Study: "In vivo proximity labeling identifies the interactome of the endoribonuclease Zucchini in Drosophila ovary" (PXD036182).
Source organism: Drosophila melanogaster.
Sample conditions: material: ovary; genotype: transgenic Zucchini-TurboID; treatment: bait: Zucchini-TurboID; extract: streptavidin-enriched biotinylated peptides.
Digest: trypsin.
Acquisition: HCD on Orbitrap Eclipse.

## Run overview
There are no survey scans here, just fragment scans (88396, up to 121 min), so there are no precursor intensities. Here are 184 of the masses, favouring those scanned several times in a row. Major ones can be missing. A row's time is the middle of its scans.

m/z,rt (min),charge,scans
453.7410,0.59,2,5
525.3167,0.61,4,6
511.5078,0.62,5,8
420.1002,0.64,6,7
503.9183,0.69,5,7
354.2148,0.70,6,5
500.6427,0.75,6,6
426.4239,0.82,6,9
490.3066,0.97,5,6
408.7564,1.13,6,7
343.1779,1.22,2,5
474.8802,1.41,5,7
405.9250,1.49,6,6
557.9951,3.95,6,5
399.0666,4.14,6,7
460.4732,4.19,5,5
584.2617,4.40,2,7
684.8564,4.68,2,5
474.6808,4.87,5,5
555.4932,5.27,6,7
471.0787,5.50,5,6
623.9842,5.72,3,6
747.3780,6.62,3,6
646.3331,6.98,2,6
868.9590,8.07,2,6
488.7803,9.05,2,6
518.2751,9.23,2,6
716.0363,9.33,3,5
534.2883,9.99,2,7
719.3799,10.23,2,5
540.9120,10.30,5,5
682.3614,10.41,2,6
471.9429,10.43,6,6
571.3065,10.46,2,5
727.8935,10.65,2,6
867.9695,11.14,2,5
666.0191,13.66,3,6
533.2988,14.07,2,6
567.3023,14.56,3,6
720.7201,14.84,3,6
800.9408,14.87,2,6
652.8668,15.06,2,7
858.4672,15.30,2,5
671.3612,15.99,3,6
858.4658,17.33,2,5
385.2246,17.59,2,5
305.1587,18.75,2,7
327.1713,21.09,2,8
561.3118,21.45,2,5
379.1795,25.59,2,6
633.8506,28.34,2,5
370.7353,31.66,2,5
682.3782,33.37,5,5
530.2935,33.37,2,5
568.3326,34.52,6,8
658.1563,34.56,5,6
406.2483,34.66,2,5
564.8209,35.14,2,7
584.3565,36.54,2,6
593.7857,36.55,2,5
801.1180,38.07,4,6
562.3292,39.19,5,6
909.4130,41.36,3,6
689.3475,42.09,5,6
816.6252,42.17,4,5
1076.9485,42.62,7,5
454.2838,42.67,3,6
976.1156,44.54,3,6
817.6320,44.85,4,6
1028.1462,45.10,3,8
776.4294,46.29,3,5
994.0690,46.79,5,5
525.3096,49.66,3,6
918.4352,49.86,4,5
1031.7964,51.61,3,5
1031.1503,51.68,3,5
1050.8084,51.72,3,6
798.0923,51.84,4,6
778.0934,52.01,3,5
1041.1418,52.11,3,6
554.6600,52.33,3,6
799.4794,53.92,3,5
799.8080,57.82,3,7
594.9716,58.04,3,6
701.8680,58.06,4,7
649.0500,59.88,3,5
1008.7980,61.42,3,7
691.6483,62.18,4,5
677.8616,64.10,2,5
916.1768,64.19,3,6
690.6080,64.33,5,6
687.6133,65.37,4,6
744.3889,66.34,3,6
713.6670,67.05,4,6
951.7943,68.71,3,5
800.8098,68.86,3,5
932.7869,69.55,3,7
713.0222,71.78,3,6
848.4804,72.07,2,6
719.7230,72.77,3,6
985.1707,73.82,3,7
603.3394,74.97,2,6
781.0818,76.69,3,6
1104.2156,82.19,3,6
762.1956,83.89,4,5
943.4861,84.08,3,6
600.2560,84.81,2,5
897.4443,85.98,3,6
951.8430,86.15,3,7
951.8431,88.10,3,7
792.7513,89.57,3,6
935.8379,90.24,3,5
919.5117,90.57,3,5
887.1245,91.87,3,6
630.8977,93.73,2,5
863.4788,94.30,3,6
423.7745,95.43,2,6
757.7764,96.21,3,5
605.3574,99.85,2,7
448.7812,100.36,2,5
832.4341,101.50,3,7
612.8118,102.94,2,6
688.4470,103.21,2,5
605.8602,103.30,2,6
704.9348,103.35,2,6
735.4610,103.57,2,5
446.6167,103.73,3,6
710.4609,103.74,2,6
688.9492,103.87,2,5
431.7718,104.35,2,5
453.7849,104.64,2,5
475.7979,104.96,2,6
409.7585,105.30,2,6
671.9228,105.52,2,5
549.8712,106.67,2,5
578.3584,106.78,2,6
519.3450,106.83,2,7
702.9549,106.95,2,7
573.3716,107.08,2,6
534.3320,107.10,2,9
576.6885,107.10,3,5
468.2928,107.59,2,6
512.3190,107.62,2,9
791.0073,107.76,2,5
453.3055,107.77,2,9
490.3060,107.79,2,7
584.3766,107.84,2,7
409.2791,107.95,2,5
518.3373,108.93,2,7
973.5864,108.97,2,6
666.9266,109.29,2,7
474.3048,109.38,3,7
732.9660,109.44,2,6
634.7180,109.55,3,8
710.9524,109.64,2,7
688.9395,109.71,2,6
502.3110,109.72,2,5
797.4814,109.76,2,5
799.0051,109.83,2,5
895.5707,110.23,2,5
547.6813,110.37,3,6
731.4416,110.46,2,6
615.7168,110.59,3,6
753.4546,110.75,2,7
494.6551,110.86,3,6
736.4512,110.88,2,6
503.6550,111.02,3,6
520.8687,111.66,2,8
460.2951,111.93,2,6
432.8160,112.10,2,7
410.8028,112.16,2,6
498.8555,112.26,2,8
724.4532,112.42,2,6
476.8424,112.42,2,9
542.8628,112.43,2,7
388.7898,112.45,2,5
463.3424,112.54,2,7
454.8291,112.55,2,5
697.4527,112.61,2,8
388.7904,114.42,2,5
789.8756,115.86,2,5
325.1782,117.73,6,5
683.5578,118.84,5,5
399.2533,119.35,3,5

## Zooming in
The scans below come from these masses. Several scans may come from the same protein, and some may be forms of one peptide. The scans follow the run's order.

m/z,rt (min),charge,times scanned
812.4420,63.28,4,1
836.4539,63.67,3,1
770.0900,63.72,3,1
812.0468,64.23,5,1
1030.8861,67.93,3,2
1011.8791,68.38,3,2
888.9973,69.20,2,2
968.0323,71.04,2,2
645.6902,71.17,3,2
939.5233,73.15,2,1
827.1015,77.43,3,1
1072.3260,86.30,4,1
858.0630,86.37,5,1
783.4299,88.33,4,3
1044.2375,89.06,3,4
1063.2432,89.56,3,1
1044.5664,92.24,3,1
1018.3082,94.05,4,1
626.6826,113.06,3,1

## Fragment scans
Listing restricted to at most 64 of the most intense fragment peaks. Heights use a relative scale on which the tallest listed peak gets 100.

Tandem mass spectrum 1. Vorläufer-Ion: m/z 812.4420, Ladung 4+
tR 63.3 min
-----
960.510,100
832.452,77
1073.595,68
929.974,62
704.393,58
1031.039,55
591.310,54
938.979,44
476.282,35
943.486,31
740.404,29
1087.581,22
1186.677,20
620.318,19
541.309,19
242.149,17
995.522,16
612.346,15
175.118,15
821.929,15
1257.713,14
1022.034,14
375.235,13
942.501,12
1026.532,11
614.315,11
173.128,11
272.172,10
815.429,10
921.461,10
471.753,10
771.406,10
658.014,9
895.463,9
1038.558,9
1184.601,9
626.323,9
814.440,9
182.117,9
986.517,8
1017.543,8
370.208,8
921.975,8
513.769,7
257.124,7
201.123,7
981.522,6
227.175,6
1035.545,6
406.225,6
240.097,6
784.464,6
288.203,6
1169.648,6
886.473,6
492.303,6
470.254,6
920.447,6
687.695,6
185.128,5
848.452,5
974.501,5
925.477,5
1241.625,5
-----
Ranking:
1. GRDVIAQAQSGTGKTATFSIAILQQIDTSIR [0.99]
Ions assigned: y8 (960.510) | y7 (832.452) | y9 (1073.595) | b19-H2O++ (929.974) | y6 (704.393) | b21++ (1031.039) | y5 (591.310) | b19++ (938.979) | y4 (476.282) | y8-NH3 (943.486) | b7 (740.404) | b22++ (1087.581) | y10 (1186.677) | b5 (541.309) | int. LQ (242.149) | b20++ (995.522) | b6 (612.346) | y1 (175.118) | b17++ (821.929) | y11 (1257.713) | b21-H2O++ (1022.034) | y3 (375.235) | y8-H2O (942.501) | b10 (1026.532) | int. SI-CO (173.128) | y7-NH3 (815.429) | y8-H2O++ (471.753) | b16++ (771.406) | b18++ (895.463) | b12 (1184.601) | b19+++ (626.323) | y7-H2O (814.440) | b20-H2O++ (986.517) | int. LQQ (370.208) | b10++ (513.769) | int. QQ (257.124) | int. SI (201.123) | int. IL (227.175) | b8++ (406.225) | y2 (288.203) | y10-NH3 (1169.648) | b9++ (470.254) | b21+++ (687.695) | int. IA (185.128) | b25+++ (848.452) | b13 (1241.625)

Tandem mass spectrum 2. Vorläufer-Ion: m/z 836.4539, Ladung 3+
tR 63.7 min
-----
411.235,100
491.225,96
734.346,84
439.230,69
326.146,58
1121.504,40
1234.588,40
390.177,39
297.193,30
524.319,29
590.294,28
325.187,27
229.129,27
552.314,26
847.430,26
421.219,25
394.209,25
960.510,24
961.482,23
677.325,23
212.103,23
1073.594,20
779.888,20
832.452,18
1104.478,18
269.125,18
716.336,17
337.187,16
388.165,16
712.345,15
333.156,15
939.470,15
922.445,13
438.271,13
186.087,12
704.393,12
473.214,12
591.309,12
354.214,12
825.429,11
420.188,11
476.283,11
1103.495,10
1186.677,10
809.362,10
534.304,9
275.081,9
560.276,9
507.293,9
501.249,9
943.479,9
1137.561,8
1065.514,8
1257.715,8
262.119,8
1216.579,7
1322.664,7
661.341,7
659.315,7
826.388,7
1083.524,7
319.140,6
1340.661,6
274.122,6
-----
Relative to scan 1, this peptide measures about 739.40 Da lighter. Shared peaks include scan 1's y4, y5, y6, y7, y8, y9, y10 and y11. Moved by the same mass, divided by the ion's charge: that scan's b21++ to 661.341 (b14++ here).
Ranking:
1. AQSGTGKTATFSIAILQQIDTSIR [0.90]
Ions assigned: b4-H2O (326.146) | y8 (960.510) | y9 (1073.594) | y7 (832.452) | b3-H2O (269.125) | y6 (704.393) | y5 (591.309) | y4 (476.283) | y10 (1186.677) | b12-H2O++ (560.276) | y8-NH3 (943.479) | b12 (1137.561) | y11 (1257.715) | b14++ (661.341)

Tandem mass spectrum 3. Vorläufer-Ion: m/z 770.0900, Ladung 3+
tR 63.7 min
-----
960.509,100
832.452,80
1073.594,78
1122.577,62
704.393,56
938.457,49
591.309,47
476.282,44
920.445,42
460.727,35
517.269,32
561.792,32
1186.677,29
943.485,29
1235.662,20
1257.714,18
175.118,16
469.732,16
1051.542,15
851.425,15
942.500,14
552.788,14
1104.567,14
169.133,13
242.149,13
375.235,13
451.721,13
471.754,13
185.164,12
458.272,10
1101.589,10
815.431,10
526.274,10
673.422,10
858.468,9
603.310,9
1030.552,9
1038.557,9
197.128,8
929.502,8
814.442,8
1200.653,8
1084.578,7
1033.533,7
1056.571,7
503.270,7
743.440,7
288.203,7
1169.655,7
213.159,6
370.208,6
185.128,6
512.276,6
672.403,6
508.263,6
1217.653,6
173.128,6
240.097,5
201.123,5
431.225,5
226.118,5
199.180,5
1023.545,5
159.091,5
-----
Relative to scan 2, this peptide measures about 199.09 Da lighter. Recurring here: scan 2's y4, y5, y6, y7, y8, y9, y10 and y11. Shifted by that mass, divided by the ion's charge: scan 2's b12 to 938.457 (b10 here), b14++ to 561.792 (b12++ here).
Ranking:
1. SGTGKTATFSIAILQQIDTSIR [0.99]
Ions assigned: y8 (960.509) | y7 (832.452) | y9 (1073.594) | b12 (1122.577) | y6 (704.393) | b10 (938.457) | y5 (591.309) | y4 (476.282) | b10-H2O (920.445) | b10-H2O++ (460.727) | b11-H2O++ (517.269) | b12++ (561.792) | y10 (1186.677) | y8-NH3 (943.485) | b13 (1235.662) | y11 (1257.714) | y1 (175.118) | b10++ (469.732) | b11 (1051.542) | b9 (851.425) | y8-H2O (942.500) | b12-H2O++ (552.788) | b12-H2O (1104.567) | int. LQ (242.149) | y3 (375.235) | y8-H2O++ (471.754) | y4-H2O (458.272) | y7-NH3 (815.431) | b11++ (526.274) | b7 (603.310) | y7-H2O (814.442) | b11-H2O (1033.533) | y9-NH3 (1056.571) | y2 (288.203) | y10-NH3 (1169.655) | int. LQQ (370.208) | int. IA (185.128) | b13-H2O (1217.653) | int. SI-CO (173.128) | int. SI (201.123) | b5 (431.225) | a11 (1023.545)

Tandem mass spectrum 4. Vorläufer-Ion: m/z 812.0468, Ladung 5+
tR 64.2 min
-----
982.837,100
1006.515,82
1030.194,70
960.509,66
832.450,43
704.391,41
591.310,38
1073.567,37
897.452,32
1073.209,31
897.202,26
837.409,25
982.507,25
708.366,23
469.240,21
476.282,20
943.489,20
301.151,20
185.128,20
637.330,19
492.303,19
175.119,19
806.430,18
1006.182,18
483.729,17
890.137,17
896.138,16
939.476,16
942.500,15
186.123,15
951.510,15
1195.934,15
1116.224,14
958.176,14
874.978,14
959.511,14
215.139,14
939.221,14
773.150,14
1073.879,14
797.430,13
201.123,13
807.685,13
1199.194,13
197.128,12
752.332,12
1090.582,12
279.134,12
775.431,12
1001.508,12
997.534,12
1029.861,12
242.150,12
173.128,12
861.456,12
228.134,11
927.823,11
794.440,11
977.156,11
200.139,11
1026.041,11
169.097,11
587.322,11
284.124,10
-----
Against scan 1, the neutral mass is about 809.46 Da heavier. The peaks in common include scan 1's y1, y4, y5, y6, y7 and y8. Moved by the same mass, divided by the ion's charge: scan 1's b9++ to 874.978 (b16++ here), b19+++ to 896.138 (b26+++ here).
Ranking:
1. AIIPC[Carbamidomethyl]VRGRDVIAQAQSGTGKTATFSIAILQQIDTSIR [0.90]
Ions assigned: y8 (960.509) | y7 (832.450) | y6 (704.391) | y5 (591.310) | y4 (476.282) | y8-NH3 (943.489) | b2 (185.128) | y1 (175.119) | b26+++ (896.138) | y8-H2O (942.500) | b16++ (874.978) | b14++ (775.431) | b19++ (997.534) | y14-NH3++ (794.440) | b20++ (1026.041)

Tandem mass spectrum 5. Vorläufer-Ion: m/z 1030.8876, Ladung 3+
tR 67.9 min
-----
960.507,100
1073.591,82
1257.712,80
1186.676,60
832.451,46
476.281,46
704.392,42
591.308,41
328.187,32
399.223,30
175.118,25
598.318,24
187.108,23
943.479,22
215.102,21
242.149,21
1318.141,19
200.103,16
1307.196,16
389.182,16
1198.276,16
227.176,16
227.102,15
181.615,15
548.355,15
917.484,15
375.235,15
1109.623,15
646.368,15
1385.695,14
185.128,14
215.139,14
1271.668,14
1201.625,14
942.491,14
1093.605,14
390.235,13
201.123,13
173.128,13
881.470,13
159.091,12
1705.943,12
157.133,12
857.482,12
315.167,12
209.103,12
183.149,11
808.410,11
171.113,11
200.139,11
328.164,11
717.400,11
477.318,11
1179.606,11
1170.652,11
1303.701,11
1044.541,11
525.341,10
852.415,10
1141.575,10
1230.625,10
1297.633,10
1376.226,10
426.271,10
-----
Against scan 1, the neutral mass is about 156.10 Da lighter. Shared peaks include scan 1's y4, y5, y6, y7, y8, y9, y10 and y11.
Ranking:
1. DVIAQAQSGTGK[Carbamidomethyl]TATFSIAILQQIDTSIR [0.65]
Ions assigned: y8 (960.507) | y9 (1073.591) | y11 (1257.712) | y10 (1186.676) | y7 (832.451) | y4 (476.281) | y6 (704.392) | y5 (591.308) | b3 (328.187) | b4 (399.223) | y1 (175.118) | b6 (598.318) | a2 (187.108) | y8-NH3 (943.479) | b2 (215.102) | int. LQ (242.149) | int. AQ (200.103) | int. IL (227.176) | y3 (375.235) | b14 (1385.695) | int. IA (185.128) | y8-H2O (942.491) | int. SI (201.123) | int. SI-CO (173.128) | y15 (1705.943) | int. IA-CO (157.133) | b16-H2O++ (808.410) | b9-H2O (852.415) | b13-NH3 (1297.633) | int. AILQ (426.271)

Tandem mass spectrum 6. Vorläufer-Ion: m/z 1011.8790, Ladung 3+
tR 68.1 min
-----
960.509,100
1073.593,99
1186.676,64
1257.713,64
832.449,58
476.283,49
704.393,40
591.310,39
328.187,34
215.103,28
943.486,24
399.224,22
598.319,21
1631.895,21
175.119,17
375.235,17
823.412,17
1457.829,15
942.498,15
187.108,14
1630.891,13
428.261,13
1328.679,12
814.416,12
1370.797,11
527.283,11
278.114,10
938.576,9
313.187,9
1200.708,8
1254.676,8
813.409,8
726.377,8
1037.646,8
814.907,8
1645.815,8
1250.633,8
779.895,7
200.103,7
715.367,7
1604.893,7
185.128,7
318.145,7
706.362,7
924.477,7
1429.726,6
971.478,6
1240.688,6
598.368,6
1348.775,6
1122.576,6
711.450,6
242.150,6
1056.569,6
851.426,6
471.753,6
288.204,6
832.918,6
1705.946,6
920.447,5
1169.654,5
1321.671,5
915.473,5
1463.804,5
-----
Compared with scan 1, this peptide measures about 213.12 Da lighter. Recurring here: that scan's y4, y5, y6, y7, y8, y9, y10 and y11. Moved by the same mass: scan 1's b5 to 328.187 (b3 here), b6 to 399.224 (b4 here), b7 to 527.283 (b5 here), b10 to 813.409 (b8 here), b12 to 971.478 (b10 here).
Ranking:
1. DVIAQAQSGTGKTATFSIAILQQIDTSIR [0.99]
Ions assigned: y8 (960.509) | y9 (1073.593) | y10 (1186.676) | y11 (1257.713) | y7 (832.449) | y4 (476.283) | y6 (704.393) | y5 (591.310) | b3 (328.187) | b2 (215.103) | y8-NH3 (943.486) | b4 (399.224) | b6 (598.319) | y1 (175.119) | y3 (375.235) | b17-H2O++ (823.412) | y13 (1457.829) | y8-H2O (942.498) | a2 (187.108) | b14 (1328.679) | y12 (1370.797) | b5 (527.283) | int. IAQ (313.187) | b8 (813.409) | b7 (726.377) | b17-H2O (1645.815) | b16-H2O++ (779.895) | int. AQ (200.103) | b15++ (715.367) | y14 (1604.893) | int. IA (185.128) | b15-H2O++ (706.362) | b19++ (924.477) | b15 (1429.726) | b10 (971.478) | y11-NH3 (1240.688) | int. LQ (242.150) | y9-NH3 (1056.569) | y8-H2O++ (471.753) | y2 (288.204) | y15 (1705.946) | y10-NH3 (1169.654) | b19-H2O++ (915.473)

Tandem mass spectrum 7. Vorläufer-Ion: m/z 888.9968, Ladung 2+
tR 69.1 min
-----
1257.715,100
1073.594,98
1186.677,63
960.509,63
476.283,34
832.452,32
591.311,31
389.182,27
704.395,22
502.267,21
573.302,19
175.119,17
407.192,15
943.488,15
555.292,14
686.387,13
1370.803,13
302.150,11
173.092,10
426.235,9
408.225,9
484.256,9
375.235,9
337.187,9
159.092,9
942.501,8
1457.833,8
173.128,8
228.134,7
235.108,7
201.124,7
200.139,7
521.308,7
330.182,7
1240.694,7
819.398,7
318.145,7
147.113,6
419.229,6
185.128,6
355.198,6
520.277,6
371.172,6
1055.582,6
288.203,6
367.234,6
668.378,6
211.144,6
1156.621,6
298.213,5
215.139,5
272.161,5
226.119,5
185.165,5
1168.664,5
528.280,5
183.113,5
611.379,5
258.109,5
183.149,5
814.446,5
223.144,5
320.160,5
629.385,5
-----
Compared with scan 3, this peptide measures about 531.27 Da lighter. Shared peaks include scan 3's y1, y2, y3, y4, y7, y8 and y11. Moved by the same mass: that scan's b9 to 320.160 (b3 here), b10 to 407.192 (b4 here), b11 to 520.277 (b5 here), b12 to 591.311 (b6 here), b13 to 704.395 (b7 here).
Ranking:
1. ATFSIAILQQIDTSIR [0.99]
Ions assigned: y11 (1257.715) | b10 (1073.594) | b11 (1186.677) | y8 (960.509) | y4 (476.283) | y7 (832.452) | b6 (591.311) | b4-H2O (389.182) | b7 (704.395) | b5-H2O (502.267) | b6-H2O (573.302) | y1 (175.119) | b4 (407.192) | y8-NH3 (943.488) | b7-H2O (686.387) | y12 (1370.803) | b3-H2O (302.150) | b2 (173.092) | y3 (375.235) | y8-H2O (942.501) | y13 (1457.833) | int. SI-CO (173.128) | int. FS (235.108) | int. SI (201.124) | y11-NH3 (1240.694) | int. FSIA (419.229) | int. IA (185.128) | b5 (520.277) | b10-H2O (1055.582) | y2 (288.203) | int. IAI (298.213) | int. SIA (272.161) | b11-H2O (1168.664) | int. SI-H2O (183.113) | y7-H2O (814.446) | b3 (320.160)

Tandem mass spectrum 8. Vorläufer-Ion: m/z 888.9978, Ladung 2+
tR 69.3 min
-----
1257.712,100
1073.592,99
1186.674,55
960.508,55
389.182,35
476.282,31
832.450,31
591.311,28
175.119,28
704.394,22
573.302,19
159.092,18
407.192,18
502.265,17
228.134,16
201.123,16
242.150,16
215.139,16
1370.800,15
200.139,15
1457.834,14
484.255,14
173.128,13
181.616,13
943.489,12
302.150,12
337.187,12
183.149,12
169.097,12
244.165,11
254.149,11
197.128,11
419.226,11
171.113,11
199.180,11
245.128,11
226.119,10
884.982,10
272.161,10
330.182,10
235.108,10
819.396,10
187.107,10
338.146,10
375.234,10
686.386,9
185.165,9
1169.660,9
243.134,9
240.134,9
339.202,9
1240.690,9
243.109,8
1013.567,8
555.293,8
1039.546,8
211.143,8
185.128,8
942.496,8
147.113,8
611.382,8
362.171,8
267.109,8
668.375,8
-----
The same precursor as scan 7 and at about the same time. Shared peaks include that scan's y1, y3, y4, y7, y8, y11, y12 and y13.
Ranking:
1. ATFSIAILQQIDTSIR [0.99]
Ions assigned: y11 (1257.712) | b10 (1073.592) | b11 (1186.674) | y8 (960.508) | b4-H2O (389.182) | y4 (476.282) | y7 (832.450) | b6 (591.311) | y1 (175.119) | b7 (704.394) | b6-H2O (573.302) | b4 (407.192) | b5-H2O (502.265) | int. SI (201.123) | int. LQ (242.150) | y12 (1370.800) | y13 (1457.834) | int. SI-CO (173.128) | y8-NH3 (943.489) | b3-H2O (302.150) | int. SIA-H2O (254.149) | int. FSIA (419.226) | int. SIA (272.161) | int. FS (235.108) | y3 (375.234) | b7-H2O (686.386) | b11-NH3 (1169.660) | y11-NH3 (1240.690) | int. IA (185.128) | y8-H2O (942.496)

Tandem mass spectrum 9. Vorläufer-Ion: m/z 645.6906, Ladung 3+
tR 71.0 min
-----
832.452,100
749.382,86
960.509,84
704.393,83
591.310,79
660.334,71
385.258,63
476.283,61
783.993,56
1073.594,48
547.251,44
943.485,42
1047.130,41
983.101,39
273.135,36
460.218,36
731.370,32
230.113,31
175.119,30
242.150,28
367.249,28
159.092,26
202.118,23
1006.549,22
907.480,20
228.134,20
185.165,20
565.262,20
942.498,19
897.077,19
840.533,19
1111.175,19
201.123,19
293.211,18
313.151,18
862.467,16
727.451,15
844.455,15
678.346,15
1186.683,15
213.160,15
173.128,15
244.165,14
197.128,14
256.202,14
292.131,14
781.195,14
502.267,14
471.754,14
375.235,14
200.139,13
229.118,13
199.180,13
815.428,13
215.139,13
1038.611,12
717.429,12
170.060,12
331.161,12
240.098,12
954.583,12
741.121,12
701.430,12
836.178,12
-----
Against scan 8, the neutral mass is about 158.07 Da heavier. Recurring here: that scan's y1, y3, y4, y7 and y8. Moved by the same mass: scan 8's b4 to 565.262 (b5 here), b6 to 749.382 (b7 here), b7 to 862.467 (b8 here).
Ranking:
1. [Carbamidomethyl]-TATFSIAILQQIDTSIR [0.50]
Ions assigned: y7 (832.452) | b7 (749.382) | y8 (960.509) | y6 (704.393) | y5 (591.310) | b6-H2O (660.334) | y4 (476.283) | y9 (1073.594) | b5-H2O (547.251) | y8-NH3 (943.485) | b4-H2O (460.218) | b7-H2O (731.370) | b2 (230.113) | y1 (175.119) | int. LQ (242.150) | a2 (202.118) | b5 (565.262) | y8-H2O (942.498) | int. SI (201.123) | b3-H2O (313.151) | b8 (862.467) | b8-H2O (844.455) | b6 (678.346) | y10 (1186.683) | int. SI-CO (173.128) | y8-H2O++ (471.754) | y3 (375.235) | int. ID (229.118) | y7-NH3 (815.428) | b3 (331.161)

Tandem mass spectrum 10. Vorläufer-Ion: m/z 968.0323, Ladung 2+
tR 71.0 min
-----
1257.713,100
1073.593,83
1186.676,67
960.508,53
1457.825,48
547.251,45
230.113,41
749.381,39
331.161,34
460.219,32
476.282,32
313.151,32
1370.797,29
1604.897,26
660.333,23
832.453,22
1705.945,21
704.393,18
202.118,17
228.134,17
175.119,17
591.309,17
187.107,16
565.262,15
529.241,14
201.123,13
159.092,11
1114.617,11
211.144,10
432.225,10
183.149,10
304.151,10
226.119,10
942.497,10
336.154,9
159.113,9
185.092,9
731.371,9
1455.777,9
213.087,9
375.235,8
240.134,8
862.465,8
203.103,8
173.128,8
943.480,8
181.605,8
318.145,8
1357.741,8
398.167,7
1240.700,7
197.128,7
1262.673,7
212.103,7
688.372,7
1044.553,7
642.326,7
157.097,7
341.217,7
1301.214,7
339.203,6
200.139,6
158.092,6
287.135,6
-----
Relative to scan 8, this peptide measures about 158.07 Da heavier. The peaks in common include scan 8's y1, y3, y4, y7, y8, y11, y12 and y13. Shifted by that mass: scan 8's b4 to 565.262 (b5 here), b6 to 749.381 (b7 here), b7 to 862.465 (b8 here).
Ranking:
1. [Carbamidomethyl]-TATFSIAILQQIDTSIR [0.65]
Ions assigned: y11 (1257.713) | y9 (1073.593) | y10 (1186.676) | y8 (960.508) | y13 (1457.825) | b5-H2O (547.251) | b2 (230.113) | b7 (749.381) | b3 (331.161) | b4-H2O (460.219) | y4 (476.282) | b3-H2O (313.151) | y12 (1370.797) | y14 (1604.897) | b6-H2O (660.333) | y7 (832.453) | y15 (1705.945) | y6 (704.393) | a2 (202.118) | y1 (175.119) | y5 (591.309) | b5 (565.262) | int. SI (201.123) | y8-H2O (942.497) | int. TFS (336.154) | b7-H2O (731.371) | y3 (375.235) | b8 (862.465) | int. SI-CO (173.128) | y8-NH3 (943.480) | int. TFS-H2O (318.145) | b2-H2O (212.103) | y1-NH3 (158.092)

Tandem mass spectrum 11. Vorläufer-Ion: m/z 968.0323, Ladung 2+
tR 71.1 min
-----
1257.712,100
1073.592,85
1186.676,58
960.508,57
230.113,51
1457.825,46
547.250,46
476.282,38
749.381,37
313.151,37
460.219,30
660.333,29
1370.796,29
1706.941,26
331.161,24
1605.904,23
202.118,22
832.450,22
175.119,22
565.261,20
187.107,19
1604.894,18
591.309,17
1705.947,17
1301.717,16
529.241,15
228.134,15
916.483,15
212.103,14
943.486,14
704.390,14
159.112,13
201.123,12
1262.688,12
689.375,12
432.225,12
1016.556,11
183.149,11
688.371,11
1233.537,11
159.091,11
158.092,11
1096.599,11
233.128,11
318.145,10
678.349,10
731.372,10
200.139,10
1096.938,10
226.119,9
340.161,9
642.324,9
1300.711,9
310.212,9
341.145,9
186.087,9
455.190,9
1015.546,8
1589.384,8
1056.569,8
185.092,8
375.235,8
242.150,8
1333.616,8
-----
Against scan 8, the neutral mass is about 158.07 Da heavier. The peaks in common include that scan's y1, y3, y4, y7, y8, y11, y12 and y13. Moved by the same mass: that scan's b4 to 565.261 (b5 here), b6 to 749.381 (b7 here).
Ranking:
1. [Carbamidomethyl]-TATFSIAILQQIDTSIR [0.70]
Ions assigned: y11 (1257.712) | y9 (1073.592) | y10 (1186.676) | y8 (960.508) | b2 (230.113) | y13 (1457.825) | b5-H2O (547.250) | y4 (476.282) | b7 (749.381) | b3-H2O (313.151) | b4-H2O (460.219) | b6-H2O (660.333) | y12 (1370.796) | y15 13C (1706.941) | b3 (331.161) | y14 13C (1605.904) | a2 (202.118) | y7 (832.450) | y1 (175.119) | b5 (565.261) | y14 (1604.894) | y5 (591.309) | y15 (1705.947) | b2-H2O (212.103) | y8-NH3 (943.486) | y6 (704.390) | int. SI (201.123) | y1-NH3 (158.092) | b6 (678.349) | b7-H2O (731.372) | y9-NH3 (1056.569) | y3 (375.235) | int. LQ (242.150)

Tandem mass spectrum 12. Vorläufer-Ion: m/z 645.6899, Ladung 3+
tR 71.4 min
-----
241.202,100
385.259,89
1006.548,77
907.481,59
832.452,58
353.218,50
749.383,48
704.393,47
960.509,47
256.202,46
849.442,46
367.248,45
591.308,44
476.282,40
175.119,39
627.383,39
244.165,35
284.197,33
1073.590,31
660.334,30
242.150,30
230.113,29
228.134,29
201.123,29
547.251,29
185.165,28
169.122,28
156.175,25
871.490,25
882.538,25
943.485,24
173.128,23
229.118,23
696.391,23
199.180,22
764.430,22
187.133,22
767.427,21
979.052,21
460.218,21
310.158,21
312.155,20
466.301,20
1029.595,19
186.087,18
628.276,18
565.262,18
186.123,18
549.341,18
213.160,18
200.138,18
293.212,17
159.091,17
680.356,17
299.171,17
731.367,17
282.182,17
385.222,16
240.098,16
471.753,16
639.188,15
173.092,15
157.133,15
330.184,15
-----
Ranking:
1. [Carbamidomethyl]-TATFSIAILQQIDTSIR [0.45]
Ions assigned: y7 (832.452) | b7 (749.383) | y6 (704.393) | y8 (960.509) | y5 (591.308) | y4 (476.282) | y1 (175.119) | y9 (1073.590) | b6-H2O (660.334) | b2 (230.113) | b5-H2O (547.251) | y8-NH3 (943.485) | b4-H2O (460.218) | b5 (565.262) | b7-H2O (731.367) | y8-H2O++ (471.753)

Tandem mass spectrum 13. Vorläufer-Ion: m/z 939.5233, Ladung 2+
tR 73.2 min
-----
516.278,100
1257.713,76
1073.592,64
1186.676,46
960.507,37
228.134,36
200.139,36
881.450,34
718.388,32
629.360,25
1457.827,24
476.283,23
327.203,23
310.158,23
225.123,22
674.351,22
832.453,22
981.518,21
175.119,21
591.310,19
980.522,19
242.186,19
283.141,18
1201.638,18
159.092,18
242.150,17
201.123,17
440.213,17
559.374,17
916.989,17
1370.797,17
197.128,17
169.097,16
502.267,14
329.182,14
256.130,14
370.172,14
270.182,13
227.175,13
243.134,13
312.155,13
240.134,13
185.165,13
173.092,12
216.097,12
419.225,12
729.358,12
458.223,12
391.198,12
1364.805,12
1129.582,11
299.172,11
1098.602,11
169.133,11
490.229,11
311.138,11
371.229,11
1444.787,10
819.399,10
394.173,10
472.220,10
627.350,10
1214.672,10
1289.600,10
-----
Compared with scan 8, this peptide measures about 101.05 Da heavier. Shared peaks include that scan's y1, y4, y7, y8, y11, y12 and y13.
Ranking:
1. TATFSIAILQQIDTSIR [0.99]
Ions assigned: y11 (1257.713) | y9 (1073.592) | y10 (1186.676) | y8 (960.507) | y11++ (629.360) | y13 (1457.827) | y4 (476.283) | b7-H2O (674.351) | y7 (832.453) | y1 (175.119) | y5 (591.310) | y12 (1370.797) | b3-H2O (256.130) | b2 (173.092) | int. FSIA (419.225) | int. QIDT (458.223) | b5-H2O (490.229)

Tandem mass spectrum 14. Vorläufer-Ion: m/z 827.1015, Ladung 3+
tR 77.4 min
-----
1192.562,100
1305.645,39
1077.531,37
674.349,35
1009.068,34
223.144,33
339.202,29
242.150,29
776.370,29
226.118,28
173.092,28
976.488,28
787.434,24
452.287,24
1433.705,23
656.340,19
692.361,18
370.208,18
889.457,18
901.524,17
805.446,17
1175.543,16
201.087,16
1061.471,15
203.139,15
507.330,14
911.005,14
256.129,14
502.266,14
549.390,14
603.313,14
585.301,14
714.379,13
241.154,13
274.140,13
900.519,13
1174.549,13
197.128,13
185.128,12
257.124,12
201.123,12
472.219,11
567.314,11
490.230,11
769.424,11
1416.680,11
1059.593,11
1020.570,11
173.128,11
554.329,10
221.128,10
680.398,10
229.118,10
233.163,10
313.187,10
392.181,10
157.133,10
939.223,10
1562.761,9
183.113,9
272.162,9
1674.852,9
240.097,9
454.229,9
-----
Compared with scan 13, this peptide measures about 601.25 Da heavier. Recurring here: scan 13's b2. Shifted by that mass: scan 13's y1 to 776.370 (y6 here), y4 to 1077.531 (y9 here), y5 to 1192.562 (y10 here), y7 to 1433.705 (y12 here), y9 to 1674.852 (y14 here).
Ranking:
1. TATFSIAILQQIDTSIREC[Carbamidomethyl]QAL [0.99]
Ions assigned: y10 (1192.562) | y11 (1305.645) | y9 (1077.531) | b7-H2O (674.349) | int. LQ (242.150) | y6 (776.370) | b2 (173.092) | y8 (976.488) | b8-H2O (787.434) | y12 (1433.705) | b7 (692.361) | int. LQQ (370.208) | y7 (889.457) | b8 (805.446) | y10-NH3 (1175.543) | y2 (203.139) | b3-H2O (256.129) | b6-H2O (603.313) | b3 (274.140) | b9-H2O (900.519) | y10-H2O (1174.549) | y2-H2O (185.128) | int. QQ (257.124) | int. SI (201.123) | b5-H2O (490.230) | y12-NH3 (1416.680) | int. SI-CO (173.128) | int. ID (229.118) | y3-H2O (313.187) | int. SI-H2O (183.113) | int. SIA (272.162) | y14 (1674.852)

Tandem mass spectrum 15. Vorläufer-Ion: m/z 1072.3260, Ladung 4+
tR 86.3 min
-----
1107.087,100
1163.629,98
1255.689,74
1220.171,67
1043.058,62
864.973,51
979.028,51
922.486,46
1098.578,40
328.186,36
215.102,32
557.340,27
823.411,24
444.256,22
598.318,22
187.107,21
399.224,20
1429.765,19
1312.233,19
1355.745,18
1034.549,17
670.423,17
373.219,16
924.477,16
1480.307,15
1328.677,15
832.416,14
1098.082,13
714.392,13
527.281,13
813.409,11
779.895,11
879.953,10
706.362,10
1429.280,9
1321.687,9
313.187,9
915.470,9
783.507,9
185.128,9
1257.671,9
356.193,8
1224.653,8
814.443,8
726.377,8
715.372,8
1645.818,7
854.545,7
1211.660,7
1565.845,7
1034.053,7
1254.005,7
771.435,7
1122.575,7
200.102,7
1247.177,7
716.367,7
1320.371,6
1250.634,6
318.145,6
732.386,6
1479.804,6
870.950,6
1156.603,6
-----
Relative to scan 6, the neutral mass is about 1252.66 Da heavier. The peaks in common include that scan's b4, b5, b6, b7, b8, b14, b15++ and b19++.
Ranking:
1. DVIAQAQSGTGKTATFSIAILQQIDTSIREC[Carbamidomethyl]QALILAPTR [0.99]
Ions assigned: y19++ (1107.087) | y20++ (1163.629) | y22++ (1255.689) | y21++ (1220.171) | y18++ (1043.058) | y15++ (864.973) | y17++ (979.028) | y16++ (922.486) | y19-NH3++ (1098.578) | b3 (328.186) | b2 (215.102) | y5 (557.340) | b17-H2O++ (823.411) | y4 (444.256) | b6 (598.318) | a2 (187.107) | b4 (399.224) | y23++ (1312.233) | y24++ (1355.745) | y18-NH3++ (1034.549) | y6 (670.423) | y3 (373.219) | b19++ (924.477) | y26++ 13C (1480.307) | b14 (1328.677) | b17++ (832.416) | y19-H2O++ (1098.082) | y12++ (714.392) | b5 (527.281) | b8 (813.409) | b16-H2O++ (779.895) | b18-H2O++ (879.953) | b15-H2O++ (706.362) | y25++ (1429.280) | b26-NH3++ (1321.687) | int. IAQ (313.187) | b19-H2O++ (915.470) | y7 (783.507) | int. IA (185.128) | y3-NH3 (356.193) | y14++ (814.443) | b7 (726.377) | b15++ (715.372) | b17-H2O (1645.818) | y8 (854.545) | y21-NH3++ (1211.660) | y28++ (1565.845) | y18-H2O++ (1034.053) | y35+++ (1254.005) | int. AQ (200.102) | y22-NH3++ (1247.177) | y37+++ (1320.371) | y26++ (1479.804) | b12 (1156.603)

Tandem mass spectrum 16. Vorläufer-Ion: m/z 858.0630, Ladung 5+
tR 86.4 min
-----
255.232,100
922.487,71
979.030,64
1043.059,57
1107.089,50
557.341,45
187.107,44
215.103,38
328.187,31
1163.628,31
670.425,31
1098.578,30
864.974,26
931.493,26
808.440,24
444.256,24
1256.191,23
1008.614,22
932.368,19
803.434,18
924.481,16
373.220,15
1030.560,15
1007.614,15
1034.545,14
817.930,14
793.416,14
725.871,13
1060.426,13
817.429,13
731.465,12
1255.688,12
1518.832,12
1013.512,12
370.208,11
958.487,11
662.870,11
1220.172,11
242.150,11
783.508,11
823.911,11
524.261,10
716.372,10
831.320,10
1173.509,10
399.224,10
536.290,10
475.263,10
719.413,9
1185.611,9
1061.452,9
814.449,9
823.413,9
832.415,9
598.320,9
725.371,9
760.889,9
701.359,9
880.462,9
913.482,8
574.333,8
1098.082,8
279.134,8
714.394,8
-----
The same neutral mass as scan 15, in a different charge state and at about the same time. Shared peaks include that scan's y15++, y16++, y17++, y18++, y19++, y20++, y21++ and y22++.
Ranking:
1. DVIAQAQSGTGKTATFSIAILQQIDTSIREC[Carbamidomethyl]QALILAPTR [0.99]
Ions assigned: y16++ (922.487) | y17++ (979.030) | y18++ (1043.059) | y19++ (1107.089) | y5 (557.341) | a2 (187.107) | b2 (215.103) | b3 (328.187) | y20++ (1163.628) | y6 (670.425) | y19-NH3++ (1098.578) | y15++ (864.974) | y4 (444.256) | y22++ 13C (1256.191) | b19++ (924.481) | y3 (373.220) | y18-NH3++ (1034.545) | y22++ (1255.688) | int. LQQ (370.208) | y21++ (1220.172) | int. LQ (242.150) | y7 (783.508) | b17-NH3++ (823.911) | b4 (399.224) | y14++ (814.449) | b17-H2O++ (823.413) | b17++ (832.415) | b6 (598.320) | y16-H2O++ (913.482) | y19-H2O++ (1098.082) | y12++ (714.394)

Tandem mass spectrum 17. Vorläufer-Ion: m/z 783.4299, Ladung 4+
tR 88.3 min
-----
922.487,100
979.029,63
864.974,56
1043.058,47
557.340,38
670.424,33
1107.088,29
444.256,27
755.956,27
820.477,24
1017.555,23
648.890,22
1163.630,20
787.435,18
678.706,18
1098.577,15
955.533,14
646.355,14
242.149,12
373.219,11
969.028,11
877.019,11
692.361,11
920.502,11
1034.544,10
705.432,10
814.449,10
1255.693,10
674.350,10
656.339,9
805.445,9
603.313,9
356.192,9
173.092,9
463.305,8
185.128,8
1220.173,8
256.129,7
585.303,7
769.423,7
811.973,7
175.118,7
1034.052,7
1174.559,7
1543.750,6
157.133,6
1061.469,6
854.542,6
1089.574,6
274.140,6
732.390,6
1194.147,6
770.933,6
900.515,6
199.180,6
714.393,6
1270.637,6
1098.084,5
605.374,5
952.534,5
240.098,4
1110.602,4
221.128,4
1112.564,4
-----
Compared with scan 14, the neutral mass is about 651.41 Da heavier. Shared peaks include scan 14's b2, b3, b7 and b8. Shifted by that mass: scan 14's y2 to 854.542 (y8 here).
Ranking:
1. TATFSIAILQQIDTSIREC[Carbamidomethyl]QALILAPTR [0.99]
Ions assigned: y16++ (922.487) | y17++ (979.029) | y15++ (864.974) | y18++ (1043.058) | y5 (557.340) | y6 (670.424) | y19++ (1107.088) | y4 (444.256) | y20++ (1163.630) | b8-H2O (787.435) | y19-NH3++ (1098.577) | int. LQ (242.149) | y3 (373.219) | b7 (692.361) | y18-NH3++ (1034.544) | y14++ (814.449) | y22++ (1255.693) | b7-H2O (674.350) | b8 (805.445) | b6-H2O (603.313) | y3-NH3 (356.192) | b2 (173.092) | int. IA (185.128) | y21++ (1220.173) | b3-H2O (256.129) | y1 (175.118) | y18-H2O++ (1034.052) | int. IA-CO (157.133) | y8 (854.542) | b3 (274.140) | y13++ (770.933) | b9-H2O (900.515) | y12++ (714.393) | y19-H2O++ (1098.084)

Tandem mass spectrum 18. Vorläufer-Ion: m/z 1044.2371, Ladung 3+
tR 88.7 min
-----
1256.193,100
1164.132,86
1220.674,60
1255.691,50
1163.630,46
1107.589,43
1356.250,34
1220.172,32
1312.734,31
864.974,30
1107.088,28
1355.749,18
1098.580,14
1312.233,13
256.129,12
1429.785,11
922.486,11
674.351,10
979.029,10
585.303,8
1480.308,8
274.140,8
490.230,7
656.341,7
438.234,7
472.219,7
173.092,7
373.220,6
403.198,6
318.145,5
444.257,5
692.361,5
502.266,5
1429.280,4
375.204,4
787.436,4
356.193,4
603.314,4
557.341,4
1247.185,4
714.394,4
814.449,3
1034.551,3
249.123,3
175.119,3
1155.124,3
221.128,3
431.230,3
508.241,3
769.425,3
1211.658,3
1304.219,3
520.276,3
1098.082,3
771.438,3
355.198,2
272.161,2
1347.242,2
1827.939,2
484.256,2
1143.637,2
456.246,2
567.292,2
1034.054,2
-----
Same neutral mass as scan 17, at another charge and at about the same time. The peaks in common include that scan's y14++, y15++, y16++, y17++, y19++, y20++, y21++ and y22++.
Ranking:
1. TATFSIAILQQIDTSIREC[Carbamidomethyl]QALILAPTR [0.99]
Ions assigned: y22++ 13C (1256.193) | y20++ 13C (1164.132) | y21++ 13C (1220.674) | y22++ (1255.691) | y20++ (1163.630) | y19++ 13C (1107.589) | y24++ 13C (1356.250) | y21++ (1220.172) | y23++ 13C (1312.734) | y15++ (864.974) | y19++ (1107.088) | y24++ (1355.749) | y19-NH3++ (1098.580) | y23++ (1312.233) | b3-H2O (256.129) | y25++ 13C (1429.785) | y16++ (922.486) | b7-H2O (674.351) | y17++ (979.029) | b3 (274.140) | b5-H2O (490.230) | b2 (173.092) | y3 (373.220) | b4-H2O (403.198) | y4 (444.257) | b7 (692.361) | y25++ (1429.280) | b8-H2O (787.436) | y3-NH3 (356.193) | b6-H2O (603.314) | y5 (557.341) | y22-NH3++ (1247.185) | y12++ (714.394) | y14++ (814.449) | y18-NH3++ (1034.551) | int. TF (249.123) | y1 (175.119) | y20-NH3++ (1155.124) | int. TF-CO (221.128) | b5 (508.241) | y21-NH3++ (1211.658) | y19-H2O++ (1098.082) | int. SIA (272.161) | y24-NH3++ (1347.242) | y18-H2O++ (1034.054)

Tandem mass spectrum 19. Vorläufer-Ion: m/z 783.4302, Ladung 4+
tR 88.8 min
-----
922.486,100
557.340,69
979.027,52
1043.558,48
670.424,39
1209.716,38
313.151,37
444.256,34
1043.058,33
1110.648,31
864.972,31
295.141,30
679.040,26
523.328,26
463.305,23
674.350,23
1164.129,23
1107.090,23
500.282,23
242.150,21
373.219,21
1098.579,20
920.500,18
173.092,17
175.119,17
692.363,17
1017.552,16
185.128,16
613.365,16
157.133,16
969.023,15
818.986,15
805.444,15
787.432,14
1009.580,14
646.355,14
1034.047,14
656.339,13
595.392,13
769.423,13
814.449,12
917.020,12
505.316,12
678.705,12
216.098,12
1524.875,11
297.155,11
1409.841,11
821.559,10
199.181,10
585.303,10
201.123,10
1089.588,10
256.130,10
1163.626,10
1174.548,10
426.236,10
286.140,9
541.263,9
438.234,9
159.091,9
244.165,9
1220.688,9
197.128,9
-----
Same precursor as scan 17 and at about the same time. The peaks in common include that scan's y6, y14++, y15++, y16++, y17++, y18++, y19++ and y20++.
Ranking:
1. TATFSIAILQQIDTSIREC[Carbamidomethyl]QALILAPTR [0.99]
Ions assigned: y16++ (922.486) | y5 (557.340) | y17++ (979.027) | y18++ 13C (1043.558) | y6 (670.424) | y4 (444.256) | y18++ (1043.058) | y15++ (864.972) | b7-H2O (674.350) | y20++ 13C (1164.129) | y19++ (1107.090) | int. LQ (242.150) | y3 (373.219) | y19-NH3++ (1098.579) | b2 (173.092) | y1 (175.119) | b7 (692.363) | int. IA (185.128) | int. IA-CO (157.133) | b8 (805.444) | b8-H2O (787.432) | y18-H2O++ (1034.047) | y14++ (814.449) | int. SI (201.123) | b3-H2O (256.130) | y20++ (1163.626)

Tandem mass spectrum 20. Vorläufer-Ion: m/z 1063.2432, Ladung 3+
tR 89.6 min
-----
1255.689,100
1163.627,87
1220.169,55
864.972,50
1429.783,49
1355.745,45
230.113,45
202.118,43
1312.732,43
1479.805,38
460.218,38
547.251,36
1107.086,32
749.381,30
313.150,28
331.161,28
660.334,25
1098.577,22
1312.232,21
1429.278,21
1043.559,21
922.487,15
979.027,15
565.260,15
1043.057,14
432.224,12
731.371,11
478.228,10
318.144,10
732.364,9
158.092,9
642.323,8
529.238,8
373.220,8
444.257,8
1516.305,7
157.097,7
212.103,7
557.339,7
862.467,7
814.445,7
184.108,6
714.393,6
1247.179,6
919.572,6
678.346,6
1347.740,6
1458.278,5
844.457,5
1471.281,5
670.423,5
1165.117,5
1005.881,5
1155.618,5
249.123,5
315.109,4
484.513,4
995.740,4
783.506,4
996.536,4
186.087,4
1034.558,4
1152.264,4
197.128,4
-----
Relative to scan 19, this peptide measures about 57.02 Da heavier. Recurring here: that scan's y6, y14++, y15++, y16++, y17++, y18++, y19++ and y20++. Moved by the same mass: scan 19's b2 to 230.113, b7 to 749.381, b8 to 862.467.
Ranking:
1. [Carbamidomethyl]-TATFSIAILQQIDTSIREC[Carbamidomethyl]QALILAPTR [0.70]
Ions assigned: y22++ (1255.689) | y20++ (1163.627) | y21++ (1220.169) | y15++ (864.972) | y25++ 13C (1429.783) | y24++ (1355.745) | b2 (230.113) | a2 (202.118) | y23++ 13C (1312.732) | y26++ (1479.805) | b4-H2O (460.218) | b5-H2O (547.251) | y19++ (1107.086) | b7 (749.381) | b3-H2O (313.150) | b3 (331.161) | b6-H2O (660.334) | y19-NH3++ (1098.577) | y23++ (1312.232) | y25++ (1429.278) | y18++ 13C (1043.559) | y16++ (922.487) | y17++ (979.027) | b5 (565.260) | y18++ (1043.057) | b7-H2O (731.371) | b4 (478.228) | y1-NH3 (158.092) | y3 (373.220) | y4 (444.257) | b2-H2O (212.103) | y5 (557.339) | b8 (862.467) | y14++ (814.445) | y12++ (714.393) | y22-NH3++ (1247.179) | b6 (678.346) | b8-H2O (844.457) | y26-NH3++ (1471.281) | y6 (670.423) | int. TF (249.123) | y7 (783.506)

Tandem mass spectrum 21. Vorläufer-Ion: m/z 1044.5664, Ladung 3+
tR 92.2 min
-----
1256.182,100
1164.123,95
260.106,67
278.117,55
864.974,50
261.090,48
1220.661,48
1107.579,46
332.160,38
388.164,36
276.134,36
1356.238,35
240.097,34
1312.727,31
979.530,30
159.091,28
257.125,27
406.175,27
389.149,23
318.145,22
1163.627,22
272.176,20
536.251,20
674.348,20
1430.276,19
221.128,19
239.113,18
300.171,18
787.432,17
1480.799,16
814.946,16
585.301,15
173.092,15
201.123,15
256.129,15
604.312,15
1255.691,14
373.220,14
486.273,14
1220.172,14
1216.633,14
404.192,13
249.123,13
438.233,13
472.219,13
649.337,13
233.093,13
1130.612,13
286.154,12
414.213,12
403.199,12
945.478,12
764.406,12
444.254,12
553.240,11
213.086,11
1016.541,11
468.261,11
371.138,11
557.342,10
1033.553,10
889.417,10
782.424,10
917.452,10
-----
Ranking:
1. TATFSIAILQ[Deamidated]QIDTSIREC[Carbamidomethyl]QALILAPTR [0.30]
2. TATFSIAILQQIDTSIREC[Carbamidomethyl]Q[Deamidated]ALILAPTR [0.25]
3. TATFSIAILQQ[Deamidated]IDTSIREC[Carbamidomethyl]QALILAPTR [0.25]
The site of the modification is ambiguous.
Ions assigned (first sequence): y22++ (1256.182) | y20++ (1164.123) | y15++ (864.974) | y21++ (1220.661) | y19++ (1107.579) | y24++ (1356.238) | y23++ (1312.727) | b7-H2O (674.348) | b8-H2O (787.432) | b2 (173.092) | b3-H2O (256.129) | y3 (373.220) | b4-H2O (403.199) | y4 (444.254) | y5 (557.342)

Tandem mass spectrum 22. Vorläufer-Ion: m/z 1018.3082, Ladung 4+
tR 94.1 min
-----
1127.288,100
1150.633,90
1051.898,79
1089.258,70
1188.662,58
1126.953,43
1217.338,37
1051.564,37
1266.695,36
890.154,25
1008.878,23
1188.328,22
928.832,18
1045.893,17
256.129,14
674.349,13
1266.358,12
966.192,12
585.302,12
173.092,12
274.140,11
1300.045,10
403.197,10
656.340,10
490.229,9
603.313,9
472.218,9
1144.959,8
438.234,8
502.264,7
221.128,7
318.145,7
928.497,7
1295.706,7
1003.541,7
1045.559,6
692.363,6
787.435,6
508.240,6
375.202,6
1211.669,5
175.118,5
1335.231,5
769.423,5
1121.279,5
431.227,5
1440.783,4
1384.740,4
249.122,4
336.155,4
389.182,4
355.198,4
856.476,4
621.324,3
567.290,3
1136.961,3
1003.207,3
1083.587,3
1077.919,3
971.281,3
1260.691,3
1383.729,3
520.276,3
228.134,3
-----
Compared with scan 19, this peptide measures about 939.51 Da heavier. Recurring here: that scan's b2, b7 and y1.
Ranking:
1. TATFSIAILQQIDTSIREC[Carbamidomethyl]QALILAPTRELATQIQR [0.90]
Ions assigned: y29+++ 13C (1127.288) | y30+++ (1150.633) | y27+++ 13C (1051.898) | y28+++ (1089.258) | y31+++ 13C (1188.662) | y29+++ (1126.953) | y32+++ (1217.338) | y27+++ (1051.564) | y33+++ 13C (1266.695) | y23+++ (890.154) | y26+++ (1008.878) | y31+++ (1188.328) | y24+++ 13C (928.832) | b3-H2O (256.129) | b7-H2O (674.349) | y33+++ (1266.358) | y25+++ (966.192) | b2 (173.092) | b3 (274.140) | y34+++ (1300.045) | b4-H2O (403.197) | b5-H2O (490.229) | b6-H2O (603.313) | int. TF-CO (221.128) | int. TFS-H2O (318.145) | y24+++ (928.497) | y11-NH3 (1295.706) | b7 (692.363) | b8-H2O (787.435) | b5 (508.240) | y1 (175.118) | b13-H2O (1384.740) | int. TF (249.122) | int. TFS (336.155) | y22+++ (856.476) | b6 (621.324) | y24-NH3++ (1383.729)

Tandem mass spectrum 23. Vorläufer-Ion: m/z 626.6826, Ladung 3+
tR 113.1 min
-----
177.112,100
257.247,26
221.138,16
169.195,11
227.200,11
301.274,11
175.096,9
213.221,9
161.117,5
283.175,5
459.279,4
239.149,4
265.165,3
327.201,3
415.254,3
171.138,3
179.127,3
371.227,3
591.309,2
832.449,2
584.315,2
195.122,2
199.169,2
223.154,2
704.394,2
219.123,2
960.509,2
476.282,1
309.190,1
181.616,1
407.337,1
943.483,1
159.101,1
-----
The same neutral mass as scan 13, in a different charge state, but 40 min later. Shared peaks include scan 13's y4, y5, y7 and y8.
Ranking:
1. TATFSIAILQQIDTSIR [0.90]
Ions assigned: y5 (591.309) | y7 (832.449) | y6 (704.394) | y8 (960.509) | y4 (476.282) | y8-NH3 (943.483)

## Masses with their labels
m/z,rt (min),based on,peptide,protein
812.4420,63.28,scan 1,GRDVIAQAQSGTGKTATFSIAILQQIDTSIR,eIF4A
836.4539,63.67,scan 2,AQSGTGKTATFSIAILQQIDTSIR,eIF4A
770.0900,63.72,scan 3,SGTGKTATFSIAILQQIDTSIR,eIF4A
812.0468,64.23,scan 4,AIIPC[Carbamidomethyl]VRGRDVIAQAQSGTGKTATFSIAILQQIDTSIR,eIF4A
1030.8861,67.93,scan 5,DVIAQAQSGTGK[Carbamidomethyl]TATFSIAILQQIDTSIR (uncertain),"eIF4A, if the peptide is right"
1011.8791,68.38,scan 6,DVIAQAQSGTGKTATFSIAILQQIDTSIR,eIF4A
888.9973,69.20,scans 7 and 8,ATFSIAILQQIDTSIR,eIF4A
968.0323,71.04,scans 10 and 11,[Carbamidomethyl]-TATFSIAILQQIDTSIR (uncertain),"eIF4A, if the peptide is right"
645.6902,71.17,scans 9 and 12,[Carbamidomethyl]-TATFSIAILQQIDTSIR (uncertain),"eIF4A, if the peptide is right"
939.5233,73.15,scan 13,TATFSIAILQQIDTSIR,eIF4A
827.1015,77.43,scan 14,TATFSIAILQQIDTSIREC[Carbamidomethyl]QAL,eIF4A
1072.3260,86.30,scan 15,DVIAQAQSGTGKTATFSIAILQQIDTSIREC[Carbamidomethyl]QALILAPTR,eIF4A
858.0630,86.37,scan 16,DVIAQAQSGTGKTATFSIAILQQIDTSIREC[Carbamidomethyl]QALILAPTR,eIF4A
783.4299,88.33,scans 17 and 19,TATFSIAILQQIDTSIREC[Carbamidomethyl]QALILAPTR,eIF4A
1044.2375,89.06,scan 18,TATFSIAILQQIDTSIREC[Carbamidomethyl]QALILAPTR,eIF4A
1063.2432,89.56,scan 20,[Carbamidomethyl]-TATFSIAILQQIDTSIREC[Carbamidomethyl]QALILAPTR (uncertain),"eIF4A, if the peptide is right"
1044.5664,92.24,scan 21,TATFSIAILQ[Deamidated]QIDTSIREC[Carbamidomethyl]QALILAPTR (only a guess),"eIF4A, if the peptide is right"
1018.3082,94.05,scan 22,TATFSIAILQQIDTSIREC[Carbamidomethyl]QALILAPTRELATQIQR,eIF4A
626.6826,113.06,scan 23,TATFSIAILQQIDTSIR,eIF4A

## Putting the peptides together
- Scans 1, 2, 3, 4, 6, 7, 8, 13, 14, 15, 16, 17, 18, 19, 22 and 23: 11 peptides of Eukaryotic initiation factor 4A (eIF4A, Q02748). These scans cover residues 60-116 of its 403 residues. Scans 5, 9, 10, 11, 12, 20 and 21 may belong here too.